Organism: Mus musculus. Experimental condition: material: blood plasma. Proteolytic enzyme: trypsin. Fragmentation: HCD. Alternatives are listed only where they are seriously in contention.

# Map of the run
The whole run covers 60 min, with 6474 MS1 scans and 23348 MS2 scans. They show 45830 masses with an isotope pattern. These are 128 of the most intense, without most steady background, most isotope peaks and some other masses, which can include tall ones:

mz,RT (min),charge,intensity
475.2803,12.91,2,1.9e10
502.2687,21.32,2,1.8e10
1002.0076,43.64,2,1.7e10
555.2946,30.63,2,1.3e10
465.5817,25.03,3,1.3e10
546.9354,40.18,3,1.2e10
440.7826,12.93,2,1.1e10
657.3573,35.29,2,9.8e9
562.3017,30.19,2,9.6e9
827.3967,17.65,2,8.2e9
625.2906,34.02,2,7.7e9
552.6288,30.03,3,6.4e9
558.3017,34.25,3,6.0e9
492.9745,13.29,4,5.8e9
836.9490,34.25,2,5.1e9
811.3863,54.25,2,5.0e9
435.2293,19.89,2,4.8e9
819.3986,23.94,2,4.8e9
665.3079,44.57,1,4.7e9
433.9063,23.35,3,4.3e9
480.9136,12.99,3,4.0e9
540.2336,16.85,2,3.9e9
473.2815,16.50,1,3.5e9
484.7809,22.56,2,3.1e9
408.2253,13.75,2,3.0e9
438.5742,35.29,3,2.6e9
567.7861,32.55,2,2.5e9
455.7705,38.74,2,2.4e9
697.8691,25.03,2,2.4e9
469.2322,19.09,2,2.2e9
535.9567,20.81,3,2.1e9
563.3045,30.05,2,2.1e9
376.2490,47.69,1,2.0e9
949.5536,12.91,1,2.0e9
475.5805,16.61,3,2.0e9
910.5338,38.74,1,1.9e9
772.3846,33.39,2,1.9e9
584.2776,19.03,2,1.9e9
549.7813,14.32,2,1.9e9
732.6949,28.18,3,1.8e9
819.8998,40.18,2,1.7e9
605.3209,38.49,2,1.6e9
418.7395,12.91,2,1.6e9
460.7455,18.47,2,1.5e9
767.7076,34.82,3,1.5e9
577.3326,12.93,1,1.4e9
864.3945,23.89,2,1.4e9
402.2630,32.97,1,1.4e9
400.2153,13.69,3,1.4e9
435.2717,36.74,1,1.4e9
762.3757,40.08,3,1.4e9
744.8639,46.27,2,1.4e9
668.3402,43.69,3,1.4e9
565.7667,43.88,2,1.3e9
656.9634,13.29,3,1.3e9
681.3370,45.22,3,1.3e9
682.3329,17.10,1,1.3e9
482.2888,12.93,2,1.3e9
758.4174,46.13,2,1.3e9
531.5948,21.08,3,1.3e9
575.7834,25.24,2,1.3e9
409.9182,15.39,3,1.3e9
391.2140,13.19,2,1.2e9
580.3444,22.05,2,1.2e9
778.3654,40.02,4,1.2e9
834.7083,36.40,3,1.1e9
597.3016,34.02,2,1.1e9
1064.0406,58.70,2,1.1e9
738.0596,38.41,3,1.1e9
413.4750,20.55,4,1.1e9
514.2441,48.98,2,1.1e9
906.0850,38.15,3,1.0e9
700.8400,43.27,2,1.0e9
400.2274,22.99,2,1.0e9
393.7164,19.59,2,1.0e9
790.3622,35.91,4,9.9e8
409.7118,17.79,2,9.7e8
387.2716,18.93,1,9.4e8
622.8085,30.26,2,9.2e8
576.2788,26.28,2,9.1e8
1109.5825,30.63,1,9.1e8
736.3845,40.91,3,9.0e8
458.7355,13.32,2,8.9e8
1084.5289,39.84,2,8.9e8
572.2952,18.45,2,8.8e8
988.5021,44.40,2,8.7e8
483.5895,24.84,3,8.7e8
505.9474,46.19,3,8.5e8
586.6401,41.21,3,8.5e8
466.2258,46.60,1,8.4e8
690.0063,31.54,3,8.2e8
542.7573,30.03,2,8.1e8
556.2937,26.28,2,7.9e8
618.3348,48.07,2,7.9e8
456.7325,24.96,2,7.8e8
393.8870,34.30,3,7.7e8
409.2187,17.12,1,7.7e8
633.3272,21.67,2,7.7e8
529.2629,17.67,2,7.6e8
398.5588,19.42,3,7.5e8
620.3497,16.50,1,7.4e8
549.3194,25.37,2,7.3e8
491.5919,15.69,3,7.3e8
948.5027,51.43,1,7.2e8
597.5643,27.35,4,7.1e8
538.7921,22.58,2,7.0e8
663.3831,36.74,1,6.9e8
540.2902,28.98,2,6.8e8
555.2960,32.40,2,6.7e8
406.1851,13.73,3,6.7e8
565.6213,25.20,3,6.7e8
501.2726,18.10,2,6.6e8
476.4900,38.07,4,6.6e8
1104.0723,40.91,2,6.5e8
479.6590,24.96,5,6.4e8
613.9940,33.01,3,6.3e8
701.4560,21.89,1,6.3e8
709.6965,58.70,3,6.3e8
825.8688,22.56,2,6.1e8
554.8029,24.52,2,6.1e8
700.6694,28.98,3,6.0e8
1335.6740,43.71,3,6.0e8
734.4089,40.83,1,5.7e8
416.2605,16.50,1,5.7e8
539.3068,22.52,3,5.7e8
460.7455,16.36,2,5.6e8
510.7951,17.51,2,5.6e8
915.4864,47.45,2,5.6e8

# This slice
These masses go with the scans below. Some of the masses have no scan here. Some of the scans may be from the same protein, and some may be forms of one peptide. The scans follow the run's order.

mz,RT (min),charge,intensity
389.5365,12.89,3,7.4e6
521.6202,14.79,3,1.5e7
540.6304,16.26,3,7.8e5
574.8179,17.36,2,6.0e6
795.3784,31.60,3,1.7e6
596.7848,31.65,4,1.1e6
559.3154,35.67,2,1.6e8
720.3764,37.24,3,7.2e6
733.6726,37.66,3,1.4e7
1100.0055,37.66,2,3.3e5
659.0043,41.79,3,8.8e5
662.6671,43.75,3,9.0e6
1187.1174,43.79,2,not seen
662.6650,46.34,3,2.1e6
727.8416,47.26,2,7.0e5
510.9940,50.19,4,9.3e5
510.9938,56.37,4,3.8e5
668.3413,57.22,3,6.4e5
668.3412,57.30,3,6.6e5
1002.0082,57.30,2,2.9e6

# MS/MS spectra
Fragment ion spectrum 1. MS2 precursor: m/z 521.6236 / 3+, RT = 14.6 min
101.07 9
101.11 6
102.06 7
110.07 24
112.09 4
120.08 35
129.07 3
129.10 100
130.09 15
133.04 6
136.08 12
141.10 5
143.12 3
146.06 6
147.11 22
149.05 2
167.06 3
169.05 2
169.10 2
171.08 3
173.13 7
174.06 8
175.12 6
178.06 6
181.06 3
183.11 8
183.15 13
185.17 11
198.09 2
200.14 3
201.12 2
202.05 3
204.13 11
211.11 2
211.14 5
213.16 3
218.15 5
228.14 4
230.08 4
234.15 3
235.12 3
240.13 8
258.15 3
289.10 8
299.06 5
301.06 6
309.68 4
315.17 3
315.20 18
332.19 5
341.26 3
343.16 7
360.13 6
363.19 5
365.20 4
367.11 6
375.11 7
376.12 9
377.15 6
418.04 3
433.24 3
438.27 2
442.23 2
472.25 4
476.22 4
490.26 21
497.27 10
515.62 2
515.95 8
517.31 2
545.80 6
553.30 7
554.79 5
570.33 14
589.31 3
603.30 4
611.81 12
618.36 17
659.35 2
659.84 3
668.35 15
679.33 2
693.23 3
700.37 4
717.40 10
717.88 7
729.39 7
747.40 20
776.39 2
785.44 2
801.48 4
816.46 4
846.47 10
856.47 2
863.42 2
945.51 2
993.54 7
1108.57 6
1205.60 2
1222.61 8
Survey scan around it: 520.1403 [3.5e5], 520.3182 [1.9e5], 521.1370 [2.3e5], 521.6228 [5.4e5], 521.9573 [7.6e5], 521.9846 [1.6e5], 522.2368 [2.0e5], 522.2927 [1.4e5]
Ion assignments:
y1 +K	147.11
y2 +G	204.13
y3 +Q	332.19
y4 +T	433.24
y5 +G	490.26
y6 +K	618.36
y6^2	309.68
y7 +E	747.40
y8 +V	846.47
y9 +F	993.54
y9^2	497.27
y10 +D	1108.57
y10^2	554.79
y11 +N	1222.61
y11^2	611.81
y12^2 +I	668.35
y13^2 +V	717.88
b3 +KVI	341.26
b5 +ND	570.33
b6 +F	717.40
b7 +V	816.46
b8 +E	945.51
y1-H2O	129.10
y1-NH3	130.09
y3-NH3	315.17
y5-H2O	472.25
y7-H2O	729.39
y7-H2O^2	365.20
y11-NH3^2	603.30
y12-H2O^2	659.35
y12-NH3^2	659.84
b2-NH3	211.14
b4-NH3	438.27
b5-NH3	553.30
b6-NH3	700.37
a1	101.11
parent-H2O^3	515.62
parent-NH3^3	515.95
int. VI-CO	185.17
int. IN-CO	200.14
int. VI	213.16
int. IN	228.14
int. ND	230.08
int. EK-H2O	240.13
int. EK	258.15
int. IND	343.16
int. NDF	377.15
int. VIND	442.23
int. NDFV	476.22
immonium Q	101.07
immonium E	102.06
immonium F	120.08
Peptide: KVINDFVEKGTQGK (secure, 99%)

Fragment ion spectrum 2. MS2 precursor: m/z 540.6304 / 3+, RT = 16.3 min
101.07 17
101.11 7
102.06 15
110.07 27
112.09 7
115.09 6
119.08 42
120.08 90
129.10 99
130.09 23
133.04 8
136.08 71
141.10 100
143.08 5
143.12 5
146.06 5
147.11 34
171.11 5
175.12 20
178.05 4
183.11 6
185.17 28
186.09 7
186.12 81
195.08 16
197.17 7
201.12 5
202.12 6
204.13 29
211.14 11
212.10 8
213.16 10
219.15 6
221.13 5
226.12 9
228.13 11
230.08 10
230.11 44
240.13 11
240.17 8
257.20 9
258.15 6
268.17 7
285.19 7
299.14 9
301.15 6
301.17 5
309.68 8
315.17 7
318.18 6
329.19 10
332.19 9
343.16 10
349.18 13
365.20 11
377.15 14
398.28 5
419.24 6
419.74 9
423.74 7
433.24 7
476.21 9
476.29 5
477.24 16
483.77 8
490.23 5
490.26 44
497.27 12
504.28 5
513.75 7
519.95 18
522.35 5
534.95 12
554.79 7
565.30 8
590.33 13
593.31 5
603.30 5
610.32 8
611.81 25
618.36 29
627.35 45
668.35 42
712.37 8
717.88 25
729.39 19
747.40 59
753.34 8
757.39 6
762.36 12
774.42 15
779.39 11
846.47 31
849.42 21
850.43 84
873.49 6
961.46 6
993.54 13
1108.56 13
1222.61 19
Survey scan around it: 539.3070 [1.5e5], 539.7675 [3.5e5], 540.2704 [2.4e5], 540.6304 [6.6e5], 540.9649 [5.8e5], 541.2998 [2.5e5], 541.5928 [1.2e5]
Compared with scan 1, this peptide measures about 57.02 Da heavier. The peaks in common include scan 1's y9, y9^2, y10, y10^2, y11, y11^2, y12^2 and y13^2. Moved by the same mass: scan 1's b3 to 398.28, b5 to 627.35, b6 to 774.42, b7 to 873.49.
Ion assignments:
y1 +K	147.11
y2 +G	204.13
y3 +Q	332.19
y4 +T	433.24
y5 +G	490.26
y6 +K	618.36
y6^2	309.68
y7 +E	747.40
y8 +V	846.47
y8^2	423.74
y9 +F	993.54
y9^2	497.27
y10 +D	1108.56
y10^2	554.79
y11 +N	1222.61
y11^2	611.81
y12^2 +I	668.35
y13^2 +V	717.88
b1 +[Carbamidomethyl]-K	186.12
b2 +V	285.19
b3 +I	398.28
b5 +ND	627.35
b6 +F	774.42
b7 +V	873.49
y1-H2O	129.10
y1-NH3	130.09
y3-NH3	315.17
y6-NH3^2	301.17
y7-H2O	729.39
y7-H2O^2	365.20
y11-NH3^2	603.30
b2-NH3	268.17
b5-NH3	610.32
b6-NH3	757.39
a2	257.20
parent-NH3^3	534.95
int. VI-CO	185.17
int. QG	186.09
int. TQ-CO	202.12
int. TQ-H2O	212.10
int. VI	213.16
int. IN	228.13
int. ND	230.08
int. TQ	230.11
int. EK-H2O	240.13
int. EK	258.15
int. IND	343.16
int. NDF	377.15
int. NDFV	476.21
int. INDF	490.23
int. FVEK	504.28
immonium Q	101.07
immonium K	101.11
immonium E	102.06
immonium F	120.08
Peptide: [Carbamidomethyl]-KVINDFVEKGTQGK (favoured, 65%) / K[Carbamidomethyl]VINDFVEKGTQGK (outside chance, 25%)
The site of the modification is ambiguous.

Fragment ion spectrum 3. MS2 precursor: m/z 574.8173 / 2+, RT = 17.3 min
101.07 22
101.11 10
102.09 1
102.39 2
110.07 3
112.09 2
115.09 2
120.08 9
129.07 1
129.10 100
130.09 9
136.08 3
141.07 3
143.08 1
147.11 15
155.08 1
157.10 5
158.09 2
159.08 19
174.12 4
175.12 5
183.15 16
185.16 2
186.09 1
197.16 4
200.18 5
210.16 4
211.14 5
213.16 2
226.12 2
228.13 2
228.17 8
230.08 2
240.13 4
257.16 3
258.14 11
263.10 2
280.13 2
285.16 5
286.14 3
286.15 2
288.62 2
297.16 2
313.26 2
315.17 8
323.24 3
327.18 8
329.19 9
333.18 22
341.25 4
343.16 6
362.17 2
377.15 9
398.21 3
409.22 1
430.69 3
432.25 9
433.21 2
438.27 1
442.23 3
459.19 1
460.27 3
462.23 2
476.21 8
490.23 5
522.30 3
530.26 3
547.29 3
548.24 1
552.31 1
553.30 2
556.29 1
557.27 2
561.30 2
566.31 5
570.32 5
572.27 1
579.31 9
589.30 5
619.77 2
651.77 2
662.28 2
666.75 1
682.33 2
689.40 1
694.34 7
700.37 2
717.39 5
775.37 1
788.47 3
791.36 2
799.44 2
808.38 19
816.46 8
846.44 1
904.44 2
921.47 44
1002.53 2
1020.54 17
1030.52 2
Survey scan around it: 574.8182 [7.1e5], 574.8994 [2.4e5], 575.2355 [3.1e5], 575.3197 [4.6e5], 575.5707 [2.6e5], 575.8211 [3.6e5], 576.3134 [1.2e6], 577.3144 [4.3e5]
Compared with scan 1, the neutral mass is about 414.23 Da lighter. The peaks in common include scan 1's b3, b5, b6, b7 and y1. Moved by the same mass: scan 1's y7 to 333.18 (y2 here), y8 to 432.25 (y3 here), y9 to 579.31 (y4 here), y10 to 694.34 (y5 here), y11 to 808.38 (y6 here).
Ion assignments:
y1 +K	147.11
y2 +E[Carbamidomethyl]	333.18
y3 +V	432.25
y4 +F	579.31
y5 +D	694.34
y6 +N	808.38
y7 +I	921.47
y8 +V	1020.54
b2 +KV	228.17
b3 +I	341.25
b5 +ND	570.32
b6 +F	717.39
b7 +V	816.46
b8 +E[Carbamidomethyl]	1002.53
y1-H2O	129.10
y1-NH3	130.09
y2-H2O	315.17
y4-H2O	561.30
y6-NH3	791.36
y7-NH3	904.44
b2-H2O	210.16
b2-NH3	211.14
b3-H2O	323.24
b4-NH3	438.27
b5-H2O	552.31
b5-NH3	553.30
b6-NH3	700.37
b7-NH3	799.44
a1	101.11
a2	200.18
a3	313.26
a7	788.47
parent-NH3^2	566.31
int. VI-CO	185.16
int. VI	213.16
int. IN	228.13
int. ND	230.08
int. VE[Carbamidomethyl]-CO	258.14
int. DF	263.10
int. VE[Carbamidomethyl]	286.14
int. IND	343.16
int. DFV	362.17
int. NDF	377.15
int. FVE[Carbamidomethyl]	433.21
int. VIND	442.23
int. NDFV	476.21
int. INDF	490.23
int. DFVE[Carbamidomethyl]	548.24
immonium F	120.08
Peptide: KVINDFVE[Carbamidomethyl]K (probable, 90%)

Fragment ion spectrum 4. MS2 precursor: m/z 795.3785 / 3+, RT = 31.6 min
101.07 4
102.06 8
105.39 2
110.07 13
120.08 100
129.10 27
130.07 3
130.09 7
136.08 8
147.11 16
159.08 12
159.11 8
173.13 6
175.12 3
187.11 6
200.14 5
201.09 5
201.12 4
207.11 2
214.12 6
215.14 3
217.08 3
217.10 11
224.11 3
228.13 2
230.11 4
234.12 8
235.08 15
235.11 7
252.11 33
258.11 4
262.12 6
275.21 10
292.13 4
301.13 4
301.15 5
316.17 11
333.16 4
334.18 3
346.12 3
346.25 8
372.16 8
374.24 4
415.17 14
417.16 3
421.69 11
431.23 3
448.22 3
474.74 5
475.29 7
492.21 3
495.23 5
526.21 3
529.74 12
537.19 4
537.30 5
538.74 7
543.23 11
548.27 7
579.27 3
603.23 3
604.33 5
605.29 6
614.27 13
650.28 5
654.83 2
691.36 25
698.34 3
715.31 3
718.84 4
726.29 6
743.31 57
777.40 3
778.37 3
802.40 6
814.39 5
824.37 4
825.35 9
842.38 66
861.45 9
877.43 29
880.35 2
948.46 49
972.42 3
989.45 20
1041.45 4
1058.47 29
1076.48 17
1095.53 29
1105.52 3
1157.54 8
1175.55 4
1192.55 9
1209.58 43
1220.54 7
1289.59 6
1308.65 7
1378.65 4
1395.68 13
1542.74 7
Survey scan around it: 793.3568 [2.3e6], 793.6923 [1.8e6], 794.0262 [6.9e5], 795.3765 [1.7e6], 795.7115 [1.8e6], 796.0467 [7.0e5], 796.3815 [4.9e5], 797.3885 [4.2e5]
Ion assignments:
y1 +K	147.11
y2 +K	275.21
y3 +A	346.25
y4 +E	475.29
y5 +E	604.33
y6 +S	691.36
y7 +E[Carbamidomethyl]	877.43
y8 +A	948.46
y8^2	474.74
y9 +F	1095.53
y9^2	548.27
y10 +N	1209.58
y10^2	605.29
y11 +V	1308.65
y11^2	654.83
y12 +S	1395.68
y12^2	698.34
y13 +F	1542.74
b2 +NH	252.11
b3 +Y	415.17
b4 +Q	543.23
b5 +A	614.27
b6 +E	743.31
b6^2	372.16
b7 +V	842.38
b7^2	421.69
b8 +F	989.45
b8^2	495.23
b9 +S	1076.48
b9^2	538.74
b10 +V	1175.55
b11 +N	1289.59
b12^2 +F	718.84
y1-H2O	129.10
y1-NH3	130.09
y10-NH3	1192.55
y12-NH3	1378.65
b2-NH3	235.08
b4-NH3	526.21
b6-NH3	726.29
b7-H2O	824.37
b7-NH3	825.35
b8-NH3	972.42
b9-H2O	1058.47
b9-H2O^2	529.74
b10-H2O	1157.54
b10-H2O^2	579.27
a2	224.11
a6	715.31
a7	814.39
int. SV-CO	159.11
int. SV	187.11
int. AK	200.14
int. AE	201.09
int. FS-CO	207.11
int. VN	214.12
int. SE	217.08
int. FS-H2O	217.10
int. AE[Carbamidomethyl]-CO	230.11
int. NF-CO	234.12
int. FS	235.11
int. AE[Carbamidomethyl]	258.11
int. NF	262.12
int. YQ	292.13
int. HY	301.13
int. SVN	301.15
int. VFS-H2O	316.17
int. NFA	333.16
int. VFS	334.18
int. SEE	346.12
int. SEEA	417.16
int. FSVN	448.22
int. YQAE	492.21
immonium Q	101.07
immonium E	102.06
immonium H	110.07
immonium F	120.08
immonium Y	136.08
Peptide: NHYQAEVFSVNFAE[Carbamidomethyl]SEEAKK (favoured, 75%)

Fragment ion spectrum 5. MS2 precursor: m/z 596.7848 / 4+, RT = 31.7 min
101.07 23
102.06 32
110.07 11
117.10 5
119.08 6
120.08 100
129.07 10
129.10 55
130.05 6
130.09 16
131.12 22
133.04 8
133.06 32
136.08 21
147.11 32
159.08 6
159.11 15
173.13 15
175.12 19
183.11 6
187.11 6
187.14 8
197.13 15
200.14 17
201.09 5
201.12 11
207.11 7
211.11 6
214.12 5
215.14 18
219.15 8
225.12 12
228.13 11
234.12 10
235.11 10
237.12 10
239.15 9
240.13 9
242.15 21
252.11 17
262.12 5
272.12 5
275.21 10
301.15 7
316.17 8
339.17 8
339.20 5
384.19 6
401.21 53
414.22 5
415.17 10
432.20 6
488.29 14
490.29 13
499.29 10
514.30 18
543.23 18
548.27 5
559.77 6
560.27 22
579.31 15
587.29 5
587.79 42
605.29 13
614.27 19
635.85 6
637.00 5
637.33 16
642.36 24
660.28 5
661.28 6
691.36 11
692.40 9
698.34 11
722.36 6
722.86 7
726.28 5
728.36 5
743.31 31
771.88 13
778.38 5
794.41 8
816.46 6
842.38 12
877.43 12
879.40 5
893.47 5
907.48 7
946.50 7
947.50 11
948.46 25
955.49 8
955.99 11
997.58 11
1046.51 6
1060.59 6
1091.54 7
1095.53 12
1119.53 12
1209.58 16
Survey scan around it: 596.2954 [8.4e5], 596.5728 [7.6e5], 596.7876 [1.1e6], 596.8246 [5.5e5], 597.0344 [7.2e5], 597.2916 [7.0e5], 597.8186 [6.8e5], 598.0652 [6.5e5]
Ion assignments:
y1 +K	147.11
y2 +K	275.21
y6	691.36
y7 +E[Carbamidomethyl]	877.43
y8 +A	948.46
y9 +F	1095.53
y9^2	548.27
y10 +N	1209.58
y10^2	605.29
y12^2 +SV	698.34
y13^2 +F	771.88
b2 +NH	252.11
b3 +Y	415.17
b4 +Q	543.23
b4^2	272.12
b5 +A	614.27
b6 +E	743.31
b7 +V	842.38
y1-H2O	129.10
y1-NH3	130.09
b6-NH3	726.28
int. SVN	301.15
immonium Q	101.07
immonium E	102.06
immonium H	110.07
immonium F	120.08
immonium Y	136.08
Peptide: NHYQAEVFSVNFAE[Carbamidomethyl]SEEAKK (uncertain, 55%) / NHYQAEVFSVNFAESEE[Carbamidomethyl]AKK (outside chance, 10%)
The site of the modification is ambiguous.

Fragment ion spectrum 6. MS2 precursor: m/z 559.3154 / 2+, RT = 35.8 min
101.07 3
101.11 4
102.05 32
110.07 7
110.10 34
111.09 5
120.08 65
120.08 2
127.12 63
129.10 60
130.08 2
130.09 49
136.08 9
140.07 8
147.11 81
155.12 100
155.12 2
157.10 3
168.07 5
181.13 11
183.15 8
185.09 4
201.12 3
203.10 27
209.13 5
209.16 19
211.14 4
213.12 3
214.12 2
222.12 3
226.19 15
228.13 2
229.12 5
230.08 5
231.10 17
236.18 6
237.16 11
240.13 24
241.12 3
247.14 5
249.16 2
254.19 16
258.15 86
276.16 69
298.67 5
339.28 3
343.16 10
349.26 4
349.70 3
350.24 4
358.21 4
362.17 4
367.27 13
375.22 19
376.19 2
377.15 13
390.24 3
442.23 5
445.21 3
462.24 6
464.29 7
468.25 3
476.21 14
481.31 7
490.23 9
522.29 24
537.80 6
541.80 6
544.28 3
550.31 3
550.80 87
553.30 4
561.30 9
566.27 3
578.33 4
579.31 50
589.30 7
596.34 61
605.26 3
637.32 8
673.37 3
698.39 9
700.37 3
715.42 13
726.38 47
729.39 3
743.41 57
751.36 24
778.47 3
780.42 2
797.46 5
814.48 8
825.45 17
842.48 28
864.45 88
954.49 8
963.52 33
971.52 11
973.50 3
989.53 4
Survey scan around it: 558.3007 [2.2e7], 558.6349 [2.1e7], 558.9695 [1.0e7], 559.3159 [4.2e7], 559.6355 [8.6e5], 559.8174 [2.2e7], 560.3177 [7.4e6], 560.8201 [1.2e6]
Ion assignments:
y1 +K	147.11
y2 +E	276.16
y3 +V	375.22
y4 +F	522.29
y5 +D	637.32
y6 +N	751.36
y6^2	376.19
y7 +I	864.45
y8 +V	963.52
b1 +[Delta:H(2)C(2)]-K	155.12
b2 +V	254.19
b3 +I	367.27
b4 +N	481.31
b5 +D	596.34
b5^2	298.67
b6 +F	743.41
b7 +V	842.48
b8 +E	971.52
y1-H2O	129.10
y1-NH3	130.09
y2-H2O	258.15
b2-H2O	236.18
b2-NH3	237.16
b3-H2O	349.26
b3-NH3	350.24
b4-NH3	464.29
b5-H2O	578.33
b5-NH3	579.31
b6-NH3	726.38
b7-NH3	825.45
b8-NH3	954.49
a1	127.12
a2	226.19
a3	339.28
a6	715.42
a7	814.48
parent-H2O^2	550.31
parent-NH3^2	550.80
int. VE-CO	201.12
int. IN	228.13
int. VE	229.12
int. ND	230.08
int. FV	247.14
int. IND	343.16
int. DFV	362.17
int. NDF	377.15
int. VIND	442.23
int. NDFV	476.21
int. INDF	490.23
immonium K	101.11
immonium E	102.05
immonium F	120.08
Peptide: [Delta:H(2)C(2)]-KVINDFVEK (probable, 90%)

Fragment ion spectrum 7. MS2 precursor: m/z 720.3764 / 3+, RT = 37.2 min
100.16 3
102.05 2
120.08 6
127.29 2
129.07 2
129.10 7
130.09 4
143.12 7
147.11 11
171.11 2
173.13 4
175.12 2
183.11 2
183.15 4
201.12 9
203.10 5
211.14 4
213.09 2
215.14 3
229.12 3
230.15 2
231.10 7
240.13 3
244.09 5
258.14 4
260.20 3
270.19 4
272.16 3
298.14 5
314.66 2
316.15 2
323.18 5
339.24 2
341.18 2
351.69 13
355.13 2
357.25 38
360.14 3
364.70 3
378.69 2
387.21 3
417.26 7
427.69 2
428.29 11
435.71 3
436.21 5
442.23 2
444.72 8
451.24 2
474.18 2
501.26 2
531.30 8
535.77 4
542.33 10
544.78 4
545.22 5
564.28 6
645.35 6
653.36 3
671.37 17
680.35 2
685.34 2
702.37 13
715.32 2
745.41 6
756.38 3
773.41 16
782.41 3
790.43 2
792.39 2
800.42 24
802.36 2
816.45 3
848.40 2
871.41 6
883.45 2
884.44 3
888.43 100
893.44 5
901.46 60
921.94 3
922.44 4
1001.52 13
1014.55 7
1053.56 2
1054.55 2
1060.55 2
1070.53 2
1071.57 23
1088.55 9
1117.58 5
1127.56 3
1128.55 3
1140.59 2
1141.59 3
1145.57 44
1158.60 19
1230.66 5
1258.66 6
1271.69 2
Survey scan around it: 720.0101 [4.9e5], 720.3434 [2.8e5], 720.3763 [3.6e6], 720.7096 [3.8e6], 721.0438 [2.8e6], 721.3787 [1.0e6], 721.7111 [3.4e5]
Ion assignments:
y1 +K	147.11
y2 +L	260.20
y3 +P	357.25
y4 +A	428.29
y5 +N	542.33
y6 +E	671.37
y7 +E	800.42
y8 +T	901.46
y8^2	451.24
y9 +I	1014.55
y10 +G	1071.57
y11 +S	1158.60
y12 +L	1271.69
b2 +RI	270.19
b3 +F	417.26
b4 +N	531.30
b5 +N	645.35
b5^2	323.18
b6 +G	702.37
b6^2	351.69
b7 +A	773.41
b7^2	387.21
b8 +D	888.43
b8^2	444.72
b9 +L	1001.52
b9^2	501.26
b10 +S	1088.55
b10^2	544.78
b11 +G	1145.57
b12 +I	1258.66
b13^2 +T	680.35
y1-H2O	129.10
y1-NH3	130.09
y3-H2O	339.24
y6-H2O	653.36
y7-H2O	782.41
y8-H2O	883.45
y8-NH3	884.44
y8-H2O^2	442.23
y10-H2O	1053.56
y10-NH3	1054.55
y11-H2O	1140.59
b5-NH3^2	314.66
b6-NH3	685.34
b7-NH3	756.38
b7-NH3^2	378.69
b8-NH3	871.41
b8-H2O^2	435.71
b8-NH3^2	436.21
b10-H2O	1070.53
b10-H2O^2	535.77
b11-H2O	1127.56
b11-H2O^2	564.28
a7	745.41
a10	1060.55
a11	1117.58
a12	1230.66
int. GA	129.07
int. GI-CO	143.12
int. GI	171.11
int. LS-CO	173.13
int. LS-H2O	183.11
int. PL-CO	183.15
int. LS	201.12
int. TE-CO	203.10
int. PL	211.14
int. TE-H2O	213.09
int. IT	215.14
int. DL	229.12
int. TE	231.10
int. LSG-H2O	240.13
int. EN	244.09
int. LSG	258.14
int. GIT	272.16
int. DLS-H2O	298.14
int. DLS	316.15
int. TEE	360.14
int. TEEN	474.18
immonium E	102.05
immonium F	120.08
b11-H2O iso1	1128.55
Peptide: RIFNNGADLSGITEENAPLK (secure, 99%)

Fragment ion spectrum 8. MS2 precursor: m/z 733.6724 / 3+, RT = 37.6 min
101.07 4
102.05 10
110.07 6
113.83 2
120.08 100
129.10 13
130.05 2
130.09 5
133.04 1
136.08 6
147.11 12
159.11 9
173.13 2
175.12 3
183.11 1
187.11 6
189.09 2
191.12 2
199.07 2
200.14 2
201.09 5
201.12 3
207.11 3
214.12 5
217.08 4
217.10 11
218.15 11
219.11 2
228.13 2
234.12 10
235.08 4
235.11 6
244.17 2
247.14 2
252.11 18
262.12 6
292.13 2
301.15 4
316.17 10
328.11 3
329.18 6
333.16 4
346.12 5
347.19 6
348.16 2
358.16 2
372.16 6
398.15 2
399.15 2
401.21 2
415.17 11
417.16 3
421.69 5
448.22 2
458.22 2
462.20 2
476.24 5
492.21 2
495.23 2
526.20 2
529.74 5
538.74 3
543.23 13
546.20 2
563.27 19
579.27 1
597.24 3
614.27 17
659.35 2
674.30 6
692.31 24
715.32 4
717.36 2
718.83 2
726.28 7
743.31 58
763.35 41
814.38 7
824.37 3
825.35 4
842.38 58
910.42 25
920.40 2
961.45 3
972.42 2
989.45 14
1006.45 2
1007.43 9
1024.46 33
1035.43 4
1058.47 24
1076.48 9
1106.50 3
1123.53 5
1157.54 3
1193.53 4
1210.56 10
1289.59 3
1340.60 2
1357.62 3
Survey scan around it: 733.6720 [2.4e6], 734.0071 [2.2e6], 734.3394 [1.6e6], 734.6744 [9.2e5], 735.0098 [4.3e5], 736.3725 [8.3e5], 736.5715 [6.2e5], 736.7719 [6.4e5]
Ion assignments:
y1 +K	147.11
y2 +A	218.15
y3 +E	347.19
y4 +E	476.24
y5 +S	563.27
y6 +E	692.31
y7 +A	763.35
y8 +F	910.42
y9 +N	1024.46
y10 +V	1123.53
y11 +S	1210.56
y12 +F	1357.62
b2 +NH	252.11
b3 +Y	415.17
b4 +Q	543.23
b5 +A	614.27
b6 +E	743.31
b6^2	372.16
b7 +V	842.38
b7^2	421.69
b8 +F	989.45
b8^2	495.23
b9 +S	1076.48
b9^2	538.74
b11 +VN	1289.59
b12^2 +F	718.83
y1-H2O	129.10
y1-NH3	130.09
y2-H2O	200.14
y2-NH3	201.12
y3-H2O	329.18
y4-H2O	458.22
y6-H2O	674.30
y9-H2O	1006.45
y9-NH3	1007.43
y10-NH3	1106.50
y11-NH3	1193.53
y12-NH3	1340.60
b2-NH3	235.08
b3-NH3	398.15
b4-NH3	526.20
b5-NH3	597.24
b6-NH3	726.28
b7-H2O	824.37
b7-NH3	825.35
b8-NH3	972.42
b9-H2O	1058.47
b9-H2O^2	529.74
b10-H2O	1157.54
b10-H2O^2	579.27
a6	715.32
a7	814.38
a8	961.45
int. SV-CO	159.11
int. SV	187.11
int. ES-CO	189.09
int. FA-CO	191.12
int. ES-H2O	199.07
int. AE	201.09
int. FS-CO	207.11
int. VN	214.12
int. ES	217.08
int. FS-H2O	217.10
int. FA	219.11
int. NF-CO	234.12
int. FS	235.11
int. VF	247.14
int. NF	262.12
int. YQ	292.13
int. SVN	301.15
int. ESE-H2O	328.11
int. NFA	333.16
int. ESE	346.12
int. FAE	348.16
int. AESE	417.16
int. FSVN	448.22
int. NFAE	462.20
int. YQAE	492.21
immonium Q	101.07
immonium E	102.05
immonium H	110.07
immonium F	120.08
immonium Y	136.08
Peptide: NHYQAEVFSVNFAESEEAK (secure, 99%)

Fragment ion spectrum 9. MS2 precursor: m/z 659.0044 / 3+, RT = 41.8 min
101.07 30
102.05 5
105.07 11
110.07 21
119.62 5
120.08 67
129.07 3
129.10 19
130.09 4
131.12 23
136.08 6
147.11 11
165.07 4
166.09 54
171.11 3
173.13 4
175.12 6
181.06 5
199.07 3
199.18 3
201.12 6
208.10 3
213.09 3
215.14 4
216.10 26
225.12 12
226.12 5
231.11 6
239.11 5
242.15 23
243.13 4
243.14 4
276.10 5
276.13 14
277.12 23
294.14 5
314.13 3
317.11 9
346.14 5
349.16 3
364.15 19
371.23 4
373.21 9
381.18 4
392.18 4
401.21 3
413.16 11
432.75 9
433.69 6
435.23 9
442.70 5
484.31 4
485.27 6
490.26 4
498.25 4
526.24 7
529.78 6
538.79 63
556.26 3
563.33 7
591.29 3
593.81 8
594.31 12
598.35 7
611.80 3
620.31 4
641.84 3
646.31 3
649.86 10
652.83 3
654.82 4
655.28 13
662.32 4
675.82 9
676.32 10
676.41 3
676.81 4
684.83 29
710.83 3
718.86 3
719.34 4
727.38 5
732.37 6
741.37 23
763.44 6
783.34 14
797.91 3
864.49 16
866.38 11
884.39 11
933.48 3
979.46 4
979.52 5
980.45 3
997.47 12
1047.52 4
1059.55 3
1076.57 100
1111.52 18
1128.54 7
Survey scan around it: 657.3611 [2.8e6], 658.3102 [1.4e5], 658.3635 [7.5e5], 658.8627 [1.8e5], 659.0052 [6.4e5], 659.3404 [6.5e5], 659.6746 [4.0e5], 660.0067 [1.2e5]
Ion assignments:
y1 +F	166.09
y2 +Q	294.14
y3 +S	381.18
b2 +M[Oxidation]Q	276.10
b3 +H	413.16
b4 +L	526.24
b5 +E	655.28
b6 +Q	783.34
b6^2	392.18
b7 +T	884.39
b7^2	442.70
b8 +L	997.47
b9 +N	1111.52
b9^2	556.26
b10^2 +K	620.31
b11^2 +E	684.83
b12^2 +L	741.37
b13^2 +I	797.91
y2-H2O	276.13
y2-NH3	277.12
y3-NH3	364.15
b3-CH4SO	349.16
b5-CH4SO	591.29
b6-CH4SO	719.34
b7-H2O	866.38
b7-H2O^2	433.69
b8-CH4SO	933.48
b8-H2O	979.46
b8-NH3	980.45
b9-CH4SO	1047.52
b10-NH3^2	611.80
b11-H2O^2	675.82
b11-NH3^2	676.32
b12-H2O^2	732.37
a4	498.25
int. IS-CO	173.13
int. IS	201.12
int. TL	215.14
int. SQ	216.10
int. LE-H2O	225.12
int. LE	243.13
int. NK	243.14
int. KEL	371.23
int. KELI	484.31
int. LNKE	485.27
immonium Q	101.07
immonium E	102.05
immonium H	110.07
immonium F	120.08
Peptide: M[Oxidation]QHLEQTLNKELISQF (secure, 98%)

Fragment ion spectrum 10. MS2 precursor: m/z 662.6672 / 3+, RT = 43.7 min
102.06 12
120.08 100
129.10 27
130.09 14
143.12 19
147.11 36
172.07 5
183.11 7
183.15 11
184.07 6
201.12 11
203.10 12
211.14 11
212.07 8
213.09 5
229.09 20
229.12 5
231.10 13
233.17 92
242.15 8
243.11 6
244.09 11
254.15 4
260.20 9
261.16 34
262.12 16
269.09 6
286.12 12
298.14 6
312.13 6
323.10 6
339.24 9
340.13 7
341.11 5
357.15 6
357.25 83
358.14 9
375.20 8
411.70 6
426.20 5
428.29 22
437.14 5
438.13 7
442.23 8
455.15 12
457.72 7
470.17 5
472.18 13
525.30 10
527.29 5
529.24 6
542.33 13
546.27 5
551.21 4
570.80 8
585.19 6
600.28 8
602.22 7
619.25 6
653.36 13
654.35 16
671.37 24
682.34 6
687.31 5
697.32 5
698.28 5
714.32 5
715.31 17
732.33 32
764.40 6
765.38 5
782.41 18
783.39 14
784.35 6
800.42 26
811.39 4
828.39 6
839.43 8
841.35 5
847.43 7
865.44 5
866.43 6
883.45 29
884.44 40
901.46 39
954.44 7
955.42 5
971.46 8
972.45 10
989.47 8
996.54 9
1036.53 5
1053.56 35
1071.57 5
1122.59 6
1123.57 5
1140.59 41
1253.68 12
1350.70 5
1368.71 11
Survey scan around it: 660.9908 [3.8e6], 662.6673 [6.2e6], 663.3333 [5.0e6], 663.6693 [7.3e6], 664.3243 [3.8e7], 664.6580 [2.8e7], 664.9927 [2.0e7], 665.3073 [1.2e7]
Ion assignments: no ion series assigned
Peptide: unassigned

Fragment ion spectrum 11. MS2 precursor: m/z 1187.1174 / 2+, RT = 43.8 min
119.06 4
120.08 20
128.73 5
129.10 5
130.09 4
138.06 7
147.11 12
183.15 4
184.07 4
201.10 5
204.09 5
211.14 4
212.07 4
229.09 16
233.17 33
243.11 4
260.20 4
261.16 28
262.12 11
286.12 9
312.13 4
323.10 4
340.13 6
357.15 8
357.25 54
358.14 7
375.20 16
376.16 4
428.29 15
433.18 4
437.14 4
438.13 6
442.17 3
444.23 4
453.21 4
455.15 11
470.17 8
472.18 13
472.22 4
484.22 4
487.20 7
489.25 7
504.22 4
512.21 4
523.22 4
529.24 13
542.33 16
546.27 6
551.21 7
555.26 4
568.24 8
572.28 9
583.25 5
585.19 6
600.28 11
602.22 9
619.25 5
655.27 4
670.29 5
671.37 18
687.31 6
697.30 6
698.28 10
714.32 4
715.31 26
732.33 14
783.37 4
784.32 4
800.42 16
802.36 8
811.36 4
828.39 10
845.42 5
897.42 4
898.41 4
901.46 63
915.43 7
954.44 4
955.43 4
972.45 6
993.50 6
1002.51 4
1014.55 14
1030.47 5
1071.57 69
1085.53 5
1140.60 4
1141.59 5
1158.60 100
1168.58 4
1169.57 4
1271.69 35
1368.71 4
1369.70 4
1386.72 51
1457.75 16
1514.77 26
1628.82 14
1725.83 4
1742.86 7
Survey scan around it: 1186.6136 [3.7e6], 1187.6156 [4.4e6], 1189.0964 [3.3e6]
Relative to scan 7, this peptide measures about 214.11 Da heavier. The peaks in common include that scan's y5, y6, y7, y8, y9, y10, y11 and y12.
Ion assignments:
y1 +K	147.11
y2 +L	260.20
y3 +P	357.25
y4 +A	428.29
y5 +N	542.33
y6 +E	671.37
y7 +E	800.42
y8 +T	901.46
y9 +I	1014.55
y10 +G	1071.57
y11 +S	1158.60
y12 +L	1271.69
y13 +D	1386.72
y14 +A	1457.75
y15 +G	1514.77
y16 +N	1628.82
y17 +N	1742.86
y1-H2O	129.10
y1-NH3	130.09
y11-H2O	1140.60
y13-H2O	1368.71
y13-NH3	1369.70
y17-NH3	1725.83
y19-NH3^2	993.50
b10-NH3	1085.53
int. PL-CO	183.15
int. NN-CO	201.10
int. PL	211.14
int. NN	229.09
int. IF-CO	233.17
int. NGA	243.11
int. IF	261.16
int. FN	262.12
int. NNG	286.12
int. NNGA	357.15
int. NGAD	358.14
int. IFN	375.20
int. FNN	376.16
int. FNNG	433.18
int. IFNN	489.25
immonium F	120.08
y11-H2O iso1	1141.59
Peptide: ITRIFNNGADLSGITEENAPLK (probable, 90%)

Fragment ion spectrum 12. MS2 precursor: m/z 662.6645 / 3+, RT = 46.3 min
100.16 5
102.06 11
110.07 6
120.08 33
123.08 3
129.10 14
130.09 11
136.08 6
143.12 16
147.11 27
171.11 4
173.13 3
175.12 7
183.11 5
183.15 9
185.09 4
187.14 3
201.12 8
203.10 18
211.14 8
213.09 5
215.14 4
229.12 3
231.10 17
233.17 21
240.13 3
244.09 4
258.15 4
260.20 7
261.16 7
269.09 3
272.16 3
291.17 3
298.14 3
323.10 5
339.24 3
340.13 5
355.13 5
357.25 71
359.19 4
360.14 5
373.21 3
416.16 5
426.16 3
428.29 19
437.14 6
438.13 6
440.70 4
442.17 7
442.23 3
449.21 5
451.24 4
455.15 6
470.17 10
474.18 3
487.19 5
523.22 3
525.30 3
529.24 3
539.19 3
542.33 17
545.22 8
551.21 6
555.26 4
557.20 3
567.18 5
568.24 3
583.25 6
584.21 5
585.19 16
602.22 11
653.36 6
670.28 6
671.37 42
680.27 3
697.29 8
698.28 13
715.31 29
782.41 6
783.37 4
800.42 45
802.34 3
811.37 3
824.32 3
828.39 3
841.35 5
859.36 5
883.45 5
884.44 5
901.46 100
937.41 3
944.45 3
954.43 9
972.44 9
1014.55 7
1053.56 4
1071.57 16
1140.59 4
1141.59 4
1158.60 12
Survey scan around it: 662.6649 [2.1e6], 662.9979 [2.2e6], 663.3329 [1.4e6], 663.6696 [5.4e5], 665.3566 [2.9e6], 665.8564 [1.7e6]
Ion assignments:
y1 +K	147.11
y2 +L	260.20
y3 +P	357.25
y4 +A	428.29
y5 +N	542.33
y6 +E	671.37
y7 +E	800.42
y8 +T	901.46
y8^2	451.24
y9 +I	1014.55
y10 +G	1071.57
y11 +S	1158.60
b2 +IF	261.16
b5 +N[Ammonia-loss]NG	529.24
b7 +AD	715.31
b8 +L	828.39
b10 +SG	972.44
y1-H2O	129.10
y1-NH3	130.09
y3-H2O	339.24
y5-NH3	525.30
y6-H2O	653.36
y7-H2O	782.41
y8-H2O	883.45
y8-NH3	884.44
y8-H2O^2	442.23
y10-H2O	1053.56
y11-H2O	1140.59
b6-NH3	583.25
b7-H2O	697.29
b7-NH3	698.28
b8-NH3	811.37
b10-H2O	954.43
a2	233.17
a10	944.45
int. GI-CO	143.12
int. GI	171.11
int. LS-CO	173.13
int. LS-H2O	183.11
int. PL-CO	183.15
int. IT-CO	187.14
int. LS	201.12
int. TE-CO	203.10
int. PL	211.14
int. TE-H2O	213.09
int. IT	215.14
int. DL	229.12
int. TE	231.10
int. LSG-H2O	240.13
int. EN	244.09
int. LSG	258.15
int. N[Ammonia-loss]NG	269.09
int. GIT	272.16
int. N[Ammonia-loss]NGA	340.13
int. SGIT	359.19
int. TEE	360.14
int. FN[Ammonia-loss]NG	416.16
int. TEEN	474.18
immonium E	102.06
immonium F	120.08
y11-H2O iso1	1141.59
Peptide: IFN[Ammonia-loss]NGADLSGITEENAPLK (outside chance, 35%) / IFNN[Ammonia-loss]GADLSGITEENAPLK (outside chance, 35%)
The site of the modification is ambiguous.

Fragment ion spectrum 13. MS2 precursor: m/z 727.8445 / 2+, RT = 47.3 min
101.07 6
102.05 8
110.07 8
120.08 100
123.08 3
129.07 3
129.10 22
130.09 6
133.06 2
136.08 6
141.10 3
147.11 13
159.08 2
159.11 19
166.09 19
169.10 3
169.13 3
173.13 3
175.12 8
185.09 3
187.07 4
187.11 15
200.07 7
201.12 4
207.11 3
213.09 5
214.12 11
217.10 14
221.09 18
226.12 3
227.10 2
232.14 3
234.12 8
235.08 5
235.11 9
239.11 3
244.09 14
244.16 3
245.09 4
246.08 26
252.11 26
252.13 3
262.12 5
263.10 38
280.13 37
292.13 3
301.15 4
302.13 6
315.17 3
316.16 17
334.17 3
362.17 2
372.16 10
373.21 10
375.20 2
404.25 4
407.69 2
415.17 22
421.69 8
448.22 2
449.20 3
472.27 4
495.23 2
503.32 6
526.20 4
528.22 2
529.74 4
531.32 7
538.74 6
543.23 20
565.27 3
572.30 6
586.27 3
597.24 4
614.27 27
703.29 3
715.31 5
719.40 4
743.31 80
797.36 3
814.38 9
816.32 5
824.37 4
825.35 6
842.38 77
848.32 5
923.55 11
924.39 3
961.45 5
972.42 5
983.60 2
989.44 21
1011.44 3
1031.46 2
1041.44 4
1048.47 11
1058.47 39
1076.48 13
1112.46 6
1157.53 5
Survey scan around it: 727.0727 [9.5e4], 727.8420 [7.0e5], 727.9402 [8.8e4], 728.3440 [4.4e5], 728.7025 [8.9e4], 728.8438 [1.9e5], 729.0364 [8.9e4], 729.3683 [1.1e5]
Relative to scan 8, this peptide measures about 744.32 Da lighter. Recurring here: scan 8's b6, b6^2, b7, b7^2, b8, b8^2, b9 and b9^2.
Ion assignments:
y1 +F	166.09
y2 +N	280.13
b2 +NH	252.11
b3 +Y	415.17
b4 +Q	543.23
b5 +A	614.27
b6 +E	743.31
b6^2	372.16
b7 +V	842.38
b7^2	421.69
b8 +F	989.44
b8^2	495.23
b9 +S	1076.48
b9^2	538.74
y2-H2O	262.12
y2-NH3	263.10
y3-NH3	362.17
y4-H2O	448.22
y4-NH3	449.20
b2-NH3	235.08
b4-NH3	526.20
b5-NH3	597.24
b7-H2O	824.37
b7-NH3	825.35
b8-NH3	972.42
b9-H2O	1058.47
b9-H2O^2	529.74
b10-H2O	1157.53
a5	586.27
a6	715.31
a7	814.38
a8	961.45
int. SV-CO	159.11
int. SV-H2O	169.10
int. SV	187.11
int. FS-CO	207.11
int. VN	214.12
int. FS-H2O	217.10
int. FS	235.11
int. YQ	292.13
int. SVN	301.15
int. VFS-H2O	316.16
int. VFS	334.17
immonium Q	101.07
immonium E	102.05
immonium H	110.07
immonium F	120.08
immonium Y	136.08
Peptide: NHYQAEVFSVNF (probable, 90%)

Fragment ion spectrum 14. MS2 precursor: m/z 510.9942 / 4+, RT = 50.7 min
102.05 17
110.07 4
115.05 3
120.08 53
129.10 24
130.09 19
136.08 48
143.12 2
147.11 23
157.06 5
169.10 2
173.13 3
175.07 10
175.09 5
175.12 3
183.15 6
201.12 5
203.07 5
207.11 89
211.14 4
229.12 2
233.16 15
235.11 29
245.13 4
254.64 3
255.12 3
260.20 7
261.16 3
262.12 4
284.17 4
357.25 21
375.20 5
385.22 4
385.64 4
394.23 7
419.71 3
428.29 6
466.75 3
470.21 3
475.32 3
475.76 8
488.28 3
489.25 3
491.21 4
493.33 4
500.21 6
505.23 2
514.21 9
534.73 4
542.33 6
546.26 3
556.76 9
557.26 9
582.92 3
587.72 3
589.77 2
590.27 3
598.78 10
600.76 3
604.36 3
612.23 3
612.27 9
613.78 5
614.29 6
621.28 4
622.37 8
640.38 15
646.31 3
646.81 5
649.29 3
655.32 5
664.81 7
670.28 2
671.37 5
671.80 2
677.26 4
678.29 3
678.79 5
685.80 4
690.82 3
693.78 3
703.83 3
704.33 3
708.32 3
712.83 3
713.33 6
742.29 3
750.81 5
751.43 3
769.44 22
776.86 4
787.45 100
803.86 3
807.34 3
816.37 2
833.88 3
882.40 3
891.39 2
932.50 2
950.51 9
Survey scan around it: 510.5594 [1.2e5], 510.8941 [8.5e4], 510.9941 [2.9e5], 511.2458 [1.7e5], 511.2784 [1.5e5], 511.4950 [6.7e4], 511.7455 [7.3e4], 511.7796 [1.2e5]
Ion assignments: no ion series assigned
Peptide: no reliable match

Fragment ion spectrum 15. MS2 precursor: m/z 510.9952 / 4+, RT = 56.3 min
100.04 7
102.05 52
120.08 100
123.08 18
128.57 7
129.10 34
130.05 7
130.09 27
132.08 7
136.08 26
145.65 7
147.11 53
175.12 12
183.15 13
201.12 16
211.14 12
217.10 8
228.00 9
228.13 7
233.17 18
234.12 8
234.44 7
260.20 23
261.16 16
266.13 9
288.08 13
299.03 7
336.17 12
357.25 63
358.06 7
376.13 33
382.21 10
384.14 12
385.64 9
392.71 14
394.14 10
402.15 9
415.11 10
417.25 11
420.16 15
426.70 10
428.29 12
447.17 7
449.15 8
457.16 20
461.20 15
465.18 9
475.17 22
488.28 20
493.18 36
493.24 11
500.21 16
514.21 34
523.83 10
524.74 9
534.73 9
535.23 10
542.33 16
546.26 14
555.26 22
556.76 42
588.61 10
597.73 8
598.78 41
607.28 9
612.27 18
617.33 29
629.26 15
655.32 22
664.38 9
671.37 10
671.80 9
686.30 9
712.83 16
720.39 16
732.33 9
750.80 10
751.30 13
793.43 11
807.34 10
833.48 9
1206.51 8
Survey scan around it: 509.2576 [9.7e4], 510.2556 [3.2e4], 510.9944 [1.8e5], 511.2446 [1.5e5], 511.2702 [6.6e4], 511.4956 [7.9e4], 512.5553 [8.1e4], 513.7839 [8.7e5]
Compared with scan 7, this peptide measures about 118.16 Da lighter. Shared peaks include scan 7's y1, y2, y3, y4, y5 and y6.
Ion assignments:
y1 +K	147.11
y2 +L	260.20
y3 +P	357.25
y4 +A	428.29
y5 +N	542.33
y6 +E	671.37
y10^2	555.26
y11^2 +S	598.78
y12^2 +L	655.32
y13^2 +D	712.83
b2 +IF	261.16
b7	732.33
y1-H2O	129.10
y1-NH3	130.09
y8-H2O^2	461.20
a2	233.17
immonium E	102.05
immonium F	120.08
Peptide: IFNNGADLSGITEENAPLK plus a calcium ion in place of two protons (+37.947 Da), site not determined (probable, 90%)

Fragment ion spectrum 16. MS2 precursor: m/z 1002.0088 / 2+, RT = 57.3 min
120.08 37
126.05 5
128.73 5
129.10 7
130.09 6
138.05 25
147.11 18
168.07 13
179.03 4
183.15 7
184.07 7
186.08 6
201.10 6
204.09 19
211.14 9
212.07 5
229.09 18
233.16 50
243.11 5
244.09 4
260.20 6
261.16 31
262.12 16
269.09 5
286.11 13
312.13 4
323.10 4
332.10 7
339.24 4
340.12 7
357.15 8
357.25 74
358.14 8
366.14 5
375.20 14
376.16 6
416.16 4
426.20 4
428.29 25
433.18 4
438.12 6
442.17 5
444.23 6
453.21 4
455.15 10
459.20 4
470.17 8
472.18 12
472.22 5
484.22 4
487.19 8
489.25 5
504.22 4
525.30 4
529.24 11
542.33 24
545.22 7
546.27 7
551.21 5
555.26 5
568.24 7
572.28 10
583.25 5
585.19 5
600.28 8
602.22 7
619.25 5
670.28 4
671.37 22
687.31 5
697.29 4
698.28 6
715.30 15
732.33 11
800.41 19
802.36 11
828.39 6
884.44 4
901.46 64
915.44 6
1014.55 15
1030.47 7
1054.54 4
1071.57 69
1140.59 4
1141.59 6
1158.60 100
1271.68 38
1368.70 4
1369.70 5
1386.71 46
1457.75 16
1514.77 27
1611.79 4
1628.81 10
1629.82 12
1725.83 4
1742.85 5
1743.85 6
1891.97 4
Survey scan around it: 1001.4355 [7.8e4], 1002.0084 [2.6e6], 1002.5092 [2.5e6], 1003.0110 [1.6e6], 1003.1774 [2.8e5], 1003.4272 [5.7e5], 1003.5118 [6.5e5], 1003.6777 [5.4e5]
Relative to scan 15, this peptide measures about 37.95 Da lighter. Recurring here: that scan's b2, b7, y1, y2, y3, y4, y5 and y6.
Ion assignments:
y1 +K	147.11
y2 +L	260.20
y3 +P	357.25
y4 +A	428.29
y5 +N	542.33
y6 +E	671.37
y7 +E	800.41
y8 +T	901.46
y9 +I	1014.55
y10 +G	1071.57
y11 +S	1158.60
y12 +L	1271.68
y13 +D	1386.71
y14 +A	1457.75
y15 +G	1514.77
y16 +N	1628.81
y17 +N	1742.85
b2 +IF	261.16
b3 +N	375.20
b4 +N	489.25
b5 +G	546.27
b7 +AD	732.33
y1-H2O	129.10
y1-NH3	130.09
y3-H2O	339.24
y5-NH3	525.30
y8-NH3	884.44
y10-NH3	1054.54
y11-H2O	1140.59
y13-H2O	1368.70
y16-NH3	1611.79
b4-NH3	472.22
b5-NH3	529.24
b6-NH3	600.28
b7-NH3	715.30
b8-NH3	828.39
a2	233.16
int. PL-CO	183.15
int. NN-CO	201.10
int. PL	211.14
int. NN	229.09
int. NGA	243.11
int. EN	244.09
int. FN	262.12
int. NNG	286.11
int. NNGA	357.15
int. NGAD	358.14
int. FNN	376.16
int. FNNG	433.18
immonium F	120.08
y13-H2O iso1	1369.70
y16 iso1	1629.82
y17 iso1	1743.85
Peptide: IFNNGADLSGITEENAPLK (secure, 99%)

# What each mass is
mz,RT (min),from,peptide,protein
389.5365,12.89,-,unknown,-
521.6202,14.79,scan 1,KVINDFVEKGTQGK,Serpina1d (or a close relative)
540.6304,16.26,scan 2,[Carbamidomethyl]-KVINDFVEKGTQGK (site uncertain),Serpina1d (or a close relative)
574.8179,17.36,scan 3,KVINDFVE[Carbamidomethyl]K,Serpina1d (or a close relative)
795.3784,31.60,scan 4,NHYQAEVFSVNFAE[Carbamidomethyl]SEEAKK (uncertain),"Serpina1d (or a close relative), if the peptide is right"
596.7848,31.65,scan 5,NHYQAEVFSVNFAE[Carbamidomethyl]SEEAKK (uncertain),"Serpina1d (or a close relative), if the peptide is right"
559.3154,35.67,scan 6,[Delta:H(2)C(2)]-KVINDFVEK,Serpina1d (or a close relative)
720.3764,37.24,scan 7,RIFNNGADLSGITEENAPLK,Serpina1d (or a close relative)
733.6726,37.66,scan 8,NHYQAEVFSVNFAESEEAK,Serpina1d (or a close relative)
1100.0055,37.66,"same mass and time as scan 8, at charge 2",NHYQAEVFSVNFAESEEAK,Serpina1d (or a close relative)
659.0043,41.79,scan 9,M[Oxidation]QHLEQTLNKELISQF,Serpina1d
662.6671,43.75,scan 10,unknown,-
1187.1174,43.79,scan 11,ITRIFNNGADLSGITEENAPLK,Serpina1d (or a close relative)
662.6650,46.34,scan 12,IFN[Ammonia-loss]NGADLSGITEENAPLK (only a guess),"Serpina1d (or a close relative), if the peptide is right"
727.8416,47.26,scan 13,NHYQAEVFSVNF,Serpina1d (or a close relative)
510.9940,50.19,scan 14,unknown,-
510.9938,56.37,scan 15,"IFNNGADLSGITEENAPLK plus a calcium ion in place of two protons (+37.947 Da), site not determined",Serpina1d (or a close relative)
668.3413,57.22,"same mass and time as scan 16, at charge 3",IFNNGADLSGITEENAPLK,Serpina1d (or a close relative)
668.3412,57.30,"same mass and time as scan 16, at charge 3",IFNNGADLSGITEENAPLK,Serpina1d (or a close relative)
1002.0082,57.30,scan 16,IFNNGADLSGITEENAPLK,Serpina1d (or a close relative)

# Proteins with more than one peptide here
- Scans 1, 2, 3, 6, 7, 8, 9, 11, 13, 15 and 16: 8 peptides of Alpha-1-antitrypsin 1-4 (Serpina1d, Q00897). These scans cover residues 154-186, 278-293 and 326-347 of its 413 residues. 7 of the peptides could also come from a close relative. Scans 4, 5 and 12 may belong here too.